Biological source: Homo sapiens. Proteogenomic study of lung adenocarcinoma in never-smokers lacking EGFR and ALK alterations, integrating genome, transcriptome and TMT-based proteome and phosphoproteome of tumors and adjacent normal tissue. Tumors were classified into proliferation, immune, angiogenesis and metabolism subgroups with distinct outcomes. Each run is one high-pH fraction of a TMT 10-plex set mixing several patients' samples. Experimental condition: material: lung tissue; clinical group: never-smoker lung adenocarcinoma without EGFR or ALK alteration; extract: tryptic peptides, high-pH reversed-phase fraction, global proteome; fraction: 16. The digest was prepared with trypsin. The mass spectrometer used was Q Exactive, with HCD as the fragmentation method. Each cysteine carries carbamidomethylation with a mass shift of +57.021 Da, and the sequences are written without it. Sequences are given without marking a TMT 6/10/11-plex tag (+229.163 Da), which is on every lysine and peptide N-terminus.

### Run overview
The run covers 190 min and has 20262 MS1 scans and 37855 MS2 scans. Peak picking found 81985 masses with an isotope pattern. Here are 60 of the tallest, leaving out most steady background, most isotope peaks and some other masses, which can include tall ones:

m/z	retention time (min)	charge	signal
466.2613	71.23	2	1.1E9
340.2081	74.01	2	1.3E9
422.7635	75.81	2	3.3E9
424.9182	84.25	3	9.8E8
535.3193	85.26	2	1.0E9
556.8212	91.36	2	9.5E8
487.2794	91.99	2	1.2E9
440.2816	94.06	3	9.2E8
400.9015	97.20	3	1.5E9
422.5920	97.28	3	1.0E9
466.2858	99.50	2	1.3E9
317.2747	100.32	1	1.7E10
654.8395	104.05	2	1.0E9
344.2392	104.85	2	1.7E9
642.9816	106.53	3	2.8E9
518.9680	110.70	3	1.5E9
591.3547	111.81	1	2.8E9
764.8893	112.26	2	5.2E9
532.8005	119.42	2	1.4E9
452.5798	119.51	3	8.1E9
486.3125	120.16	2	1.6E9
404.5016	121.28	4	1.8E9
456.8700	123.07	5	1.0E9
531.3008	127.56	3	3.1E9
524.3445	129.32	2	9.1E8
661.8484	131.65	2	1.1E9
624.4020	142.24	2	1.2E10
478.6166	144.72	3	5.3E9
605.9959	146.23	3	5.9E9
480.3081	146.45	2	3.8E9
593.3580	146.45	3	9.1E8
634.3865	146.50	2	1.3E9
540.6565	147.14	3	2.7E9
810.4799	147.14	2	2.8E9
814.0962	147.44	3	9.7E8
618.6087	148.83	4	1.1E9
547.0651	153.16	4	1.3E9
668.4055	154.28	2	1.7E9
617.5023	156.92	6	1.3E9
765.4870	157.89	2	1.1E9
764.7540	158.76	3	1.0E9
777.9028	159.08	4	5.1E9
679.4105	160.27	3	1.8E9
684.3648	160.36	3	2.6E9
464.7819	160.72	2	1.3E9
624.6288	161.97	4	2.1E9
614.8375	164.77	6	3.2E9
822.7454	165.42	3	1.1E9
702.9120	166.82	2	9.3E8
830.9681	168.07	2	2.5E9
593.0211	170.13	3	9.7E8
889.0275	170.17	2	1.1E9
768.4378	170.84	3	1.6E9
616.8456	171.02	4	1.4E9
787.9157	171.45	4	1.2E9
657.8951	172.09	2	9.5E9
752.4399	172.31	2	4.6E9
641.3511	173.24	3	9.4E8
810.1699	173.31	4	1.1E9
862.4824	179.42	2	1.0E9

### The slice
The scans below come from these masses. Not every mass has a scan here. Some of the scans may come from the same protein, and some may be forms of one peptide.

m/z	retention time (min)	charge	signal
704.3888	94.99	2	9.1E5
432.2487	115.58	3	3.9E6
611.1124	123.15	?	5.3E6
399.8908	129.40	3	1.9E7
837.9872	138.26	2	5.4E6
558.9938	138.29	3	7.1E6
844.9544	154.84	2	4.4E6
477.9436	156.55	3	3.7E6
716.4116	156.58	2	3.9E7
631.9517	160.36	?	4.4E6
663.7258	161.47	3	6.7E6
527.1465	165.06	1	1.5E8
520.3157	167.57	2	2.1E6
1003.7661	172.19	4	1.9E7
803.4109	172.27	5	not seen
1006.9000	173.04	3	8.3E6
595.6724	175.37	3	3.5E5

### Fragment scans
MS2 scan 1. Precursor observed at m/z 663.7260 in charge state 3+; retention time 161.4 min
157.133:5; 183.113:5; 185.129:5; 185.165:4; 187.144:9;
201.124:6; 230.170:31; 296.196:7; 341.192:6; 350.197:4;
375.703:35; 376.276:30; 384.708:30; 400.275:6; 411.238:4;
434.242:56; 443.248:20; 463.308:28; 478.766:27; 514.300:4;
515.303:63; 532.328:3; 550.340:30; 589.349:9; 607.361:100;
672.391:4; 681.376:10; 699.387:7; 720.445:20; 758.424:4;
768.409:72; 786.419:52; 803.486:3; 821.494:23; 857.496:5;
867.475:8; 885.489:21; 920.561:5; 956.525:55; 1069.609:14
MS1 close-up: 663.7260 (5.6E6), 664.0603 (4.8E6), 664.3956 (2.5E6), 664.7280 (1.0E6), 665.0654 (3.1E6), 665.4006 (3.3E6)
Identified fragments: [(376.276, "y1 +K"), (463.308, "y2 +S"), (550.340, "y3 +S"), (607.361, "y4 +G"), (720.445, "y5 +L"), (821.494, "y6 +T"), (920.561, "y7 +V"), (400.275, "b2 +AV"), (515.303, "b3 +D"), (699.387, "b5 +PS"), (786.419, "b6 +S"), (885.489, "b7 +V"), (956.525, "b8 +A"), (1069.609, "b9 +L"), (532.328, "y3-H2O"), (589.349, "y4-H2O"), (803.486, "y6-H2O"), (681.376, "b5-H2O"), (768.409, "b6-H2O"), (867.475, "b7-H2O"), (758.424, "a6"), (857.496, "a7"), (157.133, "internal-AL-CO"), (183.113, "internal-VT-H2O"), (185.129, "internal-AL"), (201.124, "internal-VT"), (230.170, "cleaved tag")]
Top candidate: AVDPSSVALVTLGSSK [high, 99%]

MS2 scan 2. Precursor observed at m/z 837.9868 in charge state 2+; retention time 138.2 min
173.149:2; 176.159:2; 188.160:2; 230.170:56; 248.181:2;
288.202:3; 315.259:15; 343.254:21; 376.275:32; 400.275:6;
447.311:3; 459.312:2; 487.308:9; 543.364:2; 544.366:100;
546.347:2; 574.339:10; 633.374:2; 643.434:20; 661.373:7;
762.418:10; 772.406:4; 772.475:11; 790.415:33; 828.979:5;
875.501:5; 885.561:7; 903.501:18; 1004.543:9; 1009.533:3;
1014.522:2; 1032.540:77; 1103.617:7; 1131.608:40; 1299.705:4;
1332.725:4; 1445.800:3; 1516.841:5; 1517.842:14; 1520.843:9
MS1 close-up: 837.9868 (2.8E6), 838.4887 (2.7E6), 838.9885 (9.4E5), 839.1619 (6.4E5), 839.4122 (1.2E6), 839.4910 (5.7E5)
Identified fragments: [(376.275, "y1 +K"), (447.311, "y2 +A"), (544.366, "y3 +P"), (643.434, "y4 +V"), (772.475, "y5 +E"), (885.561, "y6 +I"), (1332.725, "y11"), (343.254, "b1 +L"), (400.275, "b2 +G"), (487.308, "b3 +S"), (574.339, "b4 +S"), (661.373, "b5 +S"), (790.415, "b6 +E"), (903.501, "b7 +I"), (1032.540, "b8 +E"), (1131.608, "b9 +V"), (1299.705, "b11 +PA"), (772.406, "b6-H2O"), (1014.522, "b8-H2O"), (315.259, "a1"), (459.312, "a3"), (546.347, "a4"), (633.374, "a5"), (762.418, "a6"), (875.501, "a7"), (1004.543, "a8"), (1103.617, "a9"), (828.979, "precursor-H2O 2+"), (230.170, "cleaved tag")]
Top candidate: LGSSSEIEVPAK [high, 99%]

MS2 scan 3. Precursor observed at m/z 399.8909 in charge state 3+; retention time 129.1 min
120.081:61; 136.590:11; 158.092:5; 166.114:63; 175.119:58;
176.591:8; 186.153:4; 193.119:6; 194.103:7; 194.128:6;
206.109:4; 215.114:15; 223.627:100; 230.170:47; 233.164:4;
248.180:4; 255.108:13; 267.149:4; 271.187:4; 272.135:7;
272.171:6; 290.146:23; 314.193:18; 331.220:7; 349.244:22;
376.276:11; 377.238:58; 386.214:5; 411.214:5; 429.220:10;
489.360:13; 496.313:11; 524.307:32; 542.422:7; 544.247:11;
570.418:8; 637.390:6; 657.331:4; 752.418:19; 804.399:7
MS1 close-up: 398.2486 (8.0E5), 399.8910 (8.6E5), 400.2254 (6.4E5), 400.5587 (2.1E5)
Identified fragments: [(175.119, "y1 +R"), (331.220, "y2 +R"), (166.114, "y2 2+"), (223.627, "y3 2+ +D"), (411.214, "y6 2+ +FLD"), (377.238, "b1 +F"), (524.307, "b2 +F"), (637.390, "b3 +L"), (752.418, "b4 +D"), (158.092, "y1-NH3"), (314.193, "y2-NH3"), (429.220, "y3-NH3"), (215.114, "y3-NH3 2+"), (544.247, "y4-NH3"), (272.135, "y4-H2O 2+"), (657.331, "y5-NH3"), (804.399, "y6-NH3"), (349.244, "a1"), (496.313, "a2"), (120.081, "imm F"), (230.170, "cleaved tag")]
Top candidate: FFLDDRR [high, 99%]

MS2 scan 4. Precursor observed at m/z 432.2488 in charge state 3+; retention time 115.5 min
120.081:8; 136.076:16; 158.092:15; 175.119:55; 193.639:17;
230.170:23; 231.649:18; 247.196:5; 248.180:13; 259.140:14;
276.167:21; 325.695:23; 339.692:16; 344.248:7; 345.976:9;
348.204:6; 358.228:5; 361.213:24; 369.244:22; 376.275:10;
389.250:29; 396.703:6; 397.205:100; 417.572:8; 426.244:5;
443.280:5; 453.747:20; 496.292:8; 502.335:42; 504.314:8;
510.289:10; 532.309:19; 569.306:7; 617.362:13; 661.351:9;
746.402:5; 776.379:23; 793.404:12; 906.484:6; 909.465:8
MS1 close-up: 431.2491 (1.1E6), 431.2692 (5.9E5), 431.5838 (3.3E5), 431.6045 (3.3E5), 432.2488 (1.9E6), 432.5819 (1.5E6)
Identified fragments: [(175.119, "y1 +R"), (276.167, "y2 +T"), (389.250, "y3 +L"), (502.335, "y4 +L"), (617.362, "y5 +D"), (746.402, "y6 +E"), (909.465, "y7 +Y"), (193.639, "b1 2+ +R"), (339.692, "b3 2+ +YE"), (793.404, "b4 +D"), (397.205, "b4 2+"), (906.484, "b5 +L"), (453.747, "b5 2+"), (510.289, "b6 2+ +L"), (158.092, "y1-NH3"), (259.140, "y2-NH3"), (532.309, "b2-NH3"), (661.351, "b3-NH3"), (776.379, "b4-NH3"), (426.244, "precursor-H2O 3+"), (136.076, "imm Y"), (230.170, "cleaved tag")]
Top candidate: RYEDLLTR [high, 99%]

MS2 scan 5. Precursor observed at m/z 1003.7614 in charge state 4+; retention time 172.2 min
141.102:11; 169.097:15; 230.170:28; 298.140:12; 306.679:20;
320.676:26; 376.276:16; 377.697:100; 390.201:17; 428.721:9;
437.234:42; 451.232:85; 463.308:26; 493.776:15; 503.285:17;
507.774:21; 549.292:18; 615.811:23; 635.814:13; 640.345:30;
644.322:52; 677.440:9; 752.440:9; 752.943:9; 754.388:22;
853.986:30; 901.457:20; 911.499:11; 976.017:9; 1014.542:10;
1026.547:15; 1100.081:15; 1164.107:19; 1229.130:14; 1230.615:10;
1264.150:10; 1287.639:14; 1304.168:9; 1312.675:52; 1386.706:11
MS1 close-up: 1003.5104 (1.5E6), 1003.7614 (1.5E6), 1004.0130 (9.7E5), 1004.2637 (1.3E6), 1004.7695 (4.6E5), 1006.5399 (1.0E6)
Identified fragments: [(376.276, "y1 +K"), (463.308, "y2 +S"), (677.440, "y4 +TI"), (853.986, "y13 2+"), (911.499, "y14 2+ +D"), (976.017, "y15 2+ +E"), (1026.547, "y16 2+ +T"), (1100.081, "y17 2+ +F"), (1164.107, "y19 2+ +GA"), (1264.150, "y21 2+ +AE"), (1312.675, "y22 2+ +P"), (390.201, "b1 +C"), (503.285, "b2 +L"), (640.345, "b3 +H"), (320.676, "b3 2+"), (754.388, "b4 +N"), (377.697, "b4 2+"), (901.457, "b5 +F"), (451.232, "b5 2+"), (1014.542, "b6 +L"), (507.774, "b6 2+"), (1230.615, "b8 +TD"), (615.811, "b8 2+"), (1287.639, "b9 +G"), (644.322, "b9 2+"), (1386.706, "b10 +V"), (1304.168, "y22-NH3 2+"), (549.292, "b7-H2O 2+"), (635.814, "b9-NH3 2+"), (141.102, "internal-PA-CO"), (169.097, "internal-PA"), (298.140, "internal-PAE"), (230.170, "cleaved tag")]
Top candidate: CLHNFLTDGVPAEGAFTEDFQGLRAEVETISK at M+2 [high, 99%]

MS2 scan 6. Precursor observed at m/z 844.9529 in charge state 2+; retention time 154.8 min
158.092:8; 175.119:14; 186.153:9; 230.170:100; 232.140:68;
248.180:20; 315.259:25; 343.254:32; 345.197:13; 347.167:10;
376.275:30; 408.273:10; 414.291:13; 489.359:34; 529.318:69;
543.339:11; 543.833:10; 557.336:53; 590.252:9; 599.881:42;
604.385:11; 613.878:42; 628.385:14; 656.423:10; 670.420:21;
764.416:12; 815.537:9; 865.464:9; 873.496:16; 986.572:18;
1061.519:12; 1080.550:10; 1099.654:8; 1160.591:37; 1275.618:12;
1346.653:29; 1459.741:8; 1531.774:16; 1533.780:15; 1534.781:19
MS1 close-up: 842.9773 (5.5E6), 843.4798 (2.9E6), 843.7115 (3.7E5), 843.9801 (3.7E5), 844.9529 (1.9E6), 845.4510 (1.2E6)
Identified fragments: [(175.119, "y1 +R"), (232.140, "y2 +G"), (347.167, "y3 +D"), (590.252, "y6 +GGE"), (1061.519, "y11"), (1160.591, "y12 +V"), (1275.618, "y13 +D"), (1346.653, "y14 +A"), (343.254, "b1 +I"), (414.291, "b2 +A"), (529.318, "b3 +D"), (628.385, "b4 +V"), (986.572, "b8"), (1099.654, "b9 +I"), (158.092, "y1-NH3"), (315.259, "a1"), (230.170, "cleaved tag")]
Top candidate: IADVTSGLIGGEDGR [high, 99%]

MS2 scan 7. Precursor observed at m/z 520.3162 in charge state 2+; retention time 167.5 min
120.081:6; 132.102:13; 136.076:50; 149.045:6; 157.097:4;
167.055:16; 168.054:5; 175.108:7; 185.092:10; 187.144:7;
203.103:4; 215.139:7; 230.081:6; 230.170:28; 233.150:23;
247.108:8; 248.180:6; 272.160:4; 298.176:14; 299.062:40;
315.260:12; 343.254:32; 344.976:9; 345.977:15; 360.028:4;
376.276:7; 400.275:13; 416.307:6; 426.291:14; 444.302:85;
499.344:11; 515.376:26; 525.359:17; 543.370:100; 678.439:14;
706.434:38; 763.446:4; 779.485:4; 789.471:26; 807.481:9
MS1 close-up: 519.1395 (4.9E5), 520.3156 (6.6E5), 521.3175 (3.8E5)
Identified fragments: [(132.102, "y1 +L"), (233.150, "y2 +T"), (343.254, "b1 +L"), (444.302, "b2 +T"), (543.370, "b3 +V"), (706.434, "b4 +Y"), (807.481, "b5 +T"), (215.139, "y2-H2O"), (426.291, "b2-H2O"), (525.359, "b3-H2O"), (789.471, "b5-H2O"), (315.260, "a1"), (416.307, "a2"), (515.376, "a3"), (678.439, "a4"), (779.485, "a5"), (175.108, "internal-TT-CO"), (185.092, "internal-TT-H2O"), (203.103, "internal-TT"), (136.076, "imm Y"), (230.170, "cleaved tag")]
Top candidate: LTVYTTL [high, 99%]

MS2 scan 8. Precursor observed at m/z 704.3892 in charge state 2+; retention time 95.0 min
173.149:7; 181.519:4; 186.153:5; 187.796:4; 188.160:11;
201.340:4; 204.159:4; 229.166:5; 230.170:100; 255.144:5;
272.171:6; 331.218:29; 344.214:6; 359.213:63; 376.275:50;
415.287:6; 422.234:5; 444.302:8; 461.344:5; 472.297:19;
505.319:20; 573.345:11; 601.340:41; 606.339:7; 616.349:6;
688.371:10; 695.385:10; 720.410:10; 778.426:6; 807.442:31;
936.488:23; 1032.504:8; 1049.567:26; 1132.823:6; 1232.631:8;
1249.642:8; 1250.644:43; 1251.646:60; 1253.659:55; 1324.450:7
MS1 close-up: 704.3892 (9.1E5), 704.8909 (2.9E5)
Identified fragments: [(376.275, "y1 +K"), (505.319, "y2 +E"), (720.410, "y4 +SQ"), (807.442, "y5 +S"), (936.488, "y6 +E"), (1049.567, "y7 +L"), (359.213, "b1 +E"), (472.297, "b2 +L"), (601.340, "b3 +E"), (688.371, "b4 +S"), (1032.504, "b7 +SQE"), (616.349, "y3-NH3"), (331.218, "a1"), (444.302, "a2"), (573.345, "a3"), (695.385, "precursor-H2O 2+"), (230.170, "cleaved tag")]
Top candidate: ELESSQEK [high, 99%]

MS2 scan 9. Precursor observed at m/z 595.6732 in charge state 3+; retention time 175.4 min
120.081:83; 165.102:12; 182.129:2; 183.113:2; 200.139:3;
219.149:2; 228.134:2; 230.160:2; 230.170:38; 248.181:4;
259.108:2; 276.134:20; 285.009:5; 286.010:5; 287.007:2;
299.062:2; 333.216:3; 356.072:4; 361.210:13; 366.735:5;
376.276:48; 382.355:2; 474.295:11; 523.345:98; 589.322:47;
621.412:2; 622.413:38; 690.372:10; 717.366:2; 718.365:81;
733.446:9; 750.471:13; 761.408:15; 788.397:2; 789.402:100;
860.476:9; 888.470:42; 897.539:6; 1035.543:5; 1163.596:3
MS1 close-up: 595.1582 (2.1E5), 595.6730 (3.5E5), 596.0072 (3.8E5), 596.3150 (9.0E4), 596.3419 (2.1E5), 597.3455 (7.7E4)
Identified fragments: [(376.276, "y1 +K"), (523.345, "y2 +F"), (622.413, "y3 +V"), (750.471, "y4 +Q"), (897.539, "y5 +F"), (361.210, "b1 +M"), (474.295, "b2 +L"), (589.322, "b3 +D"), (718.365, "b4 +E"), (789.402, "b5 +A"), (888.470, "b6 +V"), (1035.543, "b7 +F"), (1163.596, "b8 +Q"), (733.446, "y4-NH3"), (333.216, "a1"), (690.372, "a4"), (761.408, "a5"), (860.476, "a6"), (200.139, "internal-QV-CO"), (228.134, "internal-QV"), (276.134, "internal-FQ"), (120.081, "imm F"), (230.170, "cleaved tag")]
Top candidate: MLDEAVFQVFK [high, 99%]

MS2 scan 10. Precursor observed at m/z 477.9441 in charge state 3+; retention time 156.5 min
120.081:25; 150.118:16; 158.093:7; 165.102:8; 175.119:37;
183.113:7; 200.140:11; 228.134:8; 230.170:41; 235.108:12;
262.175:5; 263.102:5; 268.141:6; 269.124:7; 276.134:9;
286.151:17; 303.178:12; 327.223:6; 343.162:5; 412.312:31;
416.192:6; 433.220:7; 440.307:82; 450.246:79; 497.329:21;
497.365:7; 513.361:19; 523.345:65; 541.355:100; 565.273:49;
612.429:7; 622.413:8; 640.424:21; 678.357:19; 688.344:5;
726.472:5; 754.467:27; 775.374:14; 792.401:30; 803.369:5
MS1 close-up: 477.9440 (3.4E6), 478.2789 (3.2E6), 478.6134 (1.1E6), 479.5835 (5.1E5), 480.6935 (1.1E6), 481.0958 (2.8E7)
Identified fragments: [(175.119, "y1 +R"), (303.178, "y2 +Q"), (450.246, "y3 +F"), (565.273, "y4 +D"), (678.357, "y5 +L"), (792.401, "y6 +N"), (327.223, "b1 +P"), (440.307, "b2 +L"), (541.355, "b3 +T"), (640.424, "b4 +V"), (754.467, "b5 +N"), (158.093, "y1-NH3"), (286.151, "y2-NH3"), (433.220, "y3-NH3"), (775.374, "y6-NH3"), (523.345, "b3-H2O"), (622.413, "b4-H2O"), (412.312, "a2"), (513.361, "a3"), (612.429, "a4"), (726.472, "a5"), (200.140, "internal-NL-CO"), (228.134, "internal-NL"), (235.108, "internal-DF-CO"), (263.102, "internal-DF"), (276.134, "internal-FQ"), (343.162, "internal-NLD"), (120.081, "imm F"), (230.170, "cleaved tag")]
Top candidate: PLTVNLDFQR [high, 99%]

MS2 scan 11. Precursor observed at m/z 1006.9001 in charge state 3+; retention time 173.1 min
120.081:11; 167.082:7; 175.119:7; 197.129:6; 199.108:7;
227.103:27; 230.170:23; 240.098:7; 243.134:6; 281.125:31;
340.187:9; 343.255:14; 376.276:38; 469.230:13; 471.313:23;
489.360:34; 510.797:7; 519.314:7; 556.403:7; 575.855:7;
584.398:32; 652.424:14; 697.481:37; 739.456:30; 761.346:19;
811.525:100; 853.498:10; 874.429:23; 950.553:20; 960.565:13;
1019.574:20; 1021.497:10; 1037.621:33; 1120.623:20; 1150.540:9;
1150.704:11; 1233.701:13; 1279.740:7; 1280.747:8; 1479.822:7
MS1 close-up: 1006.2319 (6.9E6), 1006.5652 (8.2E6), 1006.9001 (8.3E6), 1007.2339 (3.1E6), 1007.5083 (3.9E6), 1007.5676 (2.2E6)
Identified fragments: [(376.276, "y1 +K"), (489.360, "y2 +I"), (652.424, "y3 +Y"), (739.456, "y4 +S"), (853.498, "y5 +N"), (950.553, "y6 +P"), (343.255, "b1 +L"), (471.313, "b2 +Q"), (584.398, "b3 +L"), (697.481, "b4 +L"), (811.525, "b5 +N"), (1037.621, "b7 +PE"), (1150.704, "b8 +I"), (1279.740, "b9 +E"), (1479.822, "b11 +AE"), (1019.574, "y7-H2O"), (1120.623, "y8-CH4SO"), (1233.701, "y9-CH4SO"), (556.403, "a3"), (199.108, "internal-PE-CO"), (227.103, "internal-PE"), (243.134, "internal-EI"), (340.187, "internal-PEI"), (469.230, "internal-PEIE"), (230.170, "cleaved tag"), (1280.747, "b9 M+1")]
Top candidate: LQLLNPEIEAEQILM[+15.9949]SPNSYIK at M+1 [fairly high, 90%]

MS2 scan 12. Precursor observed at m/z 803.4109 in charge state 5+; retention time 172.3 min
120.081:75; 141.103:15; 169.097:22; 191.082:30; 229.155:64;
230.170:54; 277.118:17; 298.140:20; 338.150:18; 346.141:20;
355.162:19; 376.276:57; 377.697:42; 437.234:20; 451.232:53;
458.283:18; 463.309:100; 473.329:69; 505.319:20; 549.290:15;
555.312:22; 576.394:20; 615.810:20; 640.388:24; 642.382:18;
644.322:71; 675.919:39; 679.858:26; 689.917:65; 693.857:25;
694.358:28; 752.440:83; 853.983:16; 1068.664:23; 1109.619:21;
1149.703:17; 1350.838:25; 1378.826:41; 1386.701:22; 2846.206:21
Identified fragments: [(376.276, "y1 +K"), (463.309, "y2 +S"), (576.394, "y3 +I"), (853.983, "y13 2+"), (377.697, "b4 2+"), (451.232, "b5 2+ +F"), (615.810, "b8 2+ +LTD"), (644.322, "b9 2+ +G"), (1386.701, "b10 +V"), (693.857, "b10 2+"), (549.290, "b7-H2O 2+"), (298.140, "internal-PAE"), (355.162, "internal-PAEG"), (120.081, "imm F"), (230.170, "cleaved tag"), (694.358, "b10 2+ M+1")]
Top candidate: CLHNFLTDGVPAEGAFTEDFQGLRAEVETISK at M+3 [medium, 80%]; or CLHNFLTDGVPAEGAFTEDFQ[+0.9840]GLRAEVETISK at M+2 [very low, 5%]
The extra dalton could be deamidation or an isotope peak.

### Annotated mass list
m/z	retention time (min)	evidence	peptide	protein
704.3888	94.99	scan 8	ELESSQEK	NAV1
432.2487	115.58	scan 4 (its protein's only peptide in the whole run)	RYEDLLTR	GDF15 (rests on one peptide)
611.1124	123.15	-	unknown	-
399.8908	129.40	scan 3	FFLDDRR	ASAH1
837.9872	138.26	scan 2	LGSSSEIEVPAK	APOOL
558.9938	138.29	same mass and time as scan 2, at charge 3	LGSSSEIEVPAK	APOOL
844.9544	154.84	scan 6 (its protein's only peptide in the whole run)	IADVTSGLIGGEDGR	GPLD1 (rests on one peptide)
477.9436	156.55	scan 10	PLTVNLDFQR	ASAH1
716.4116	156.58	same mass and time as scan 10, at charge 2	PLTVNLDFQR	ASAH1
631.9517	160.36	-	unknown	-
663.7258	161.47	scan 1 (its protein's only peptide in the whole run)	AVDPSSVALVTLGSSK	NUP210 (rests on one peptide)
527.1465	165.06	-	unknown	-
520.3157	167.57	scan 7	LTVYTTL	ASAH1
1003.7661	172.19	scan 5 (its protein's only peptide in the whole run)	CLHNFLTDGVPAEGAFTEDFQGLRAEVETISK at M+2	GSDMD (rests on one peptide)
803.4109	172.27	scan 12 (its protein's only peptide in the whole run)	CLHNFLTDGVPAEGAFTEDFQGLRAEVETISK at M+3 (uncertain)	GSDMD (rests on one peptide)
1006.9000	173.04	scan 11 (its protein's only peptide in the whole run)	LQLLNPEIEAEQILM[+15.9949]SPNSYIK at M+1	NUP210 (rests on one peptide)
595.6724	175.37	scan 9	MLDEAVFQVFK	NAV1

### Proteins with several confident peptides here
- Scans 1 and 11: 2 peptides of Nuclear pore membrane glycoprotein 210 (NUP210, Q8TEM1). These scans cover residues 645-660 and 1286-1307 of its 1887 residues.
- Scans 3, 7 and 10: 3 peptides of Acid ceramidase (ASAH1, Q13510). These scans cover residues 184-193, 328-334 and 367-373 of its 395 residues.
- Scans 8 and 9: 2 peptides of Neuron navigator 1 (NAV1, Q8NEY1). These scans cover residues 1089-1096 and 1457-1467 of its 1877 residues.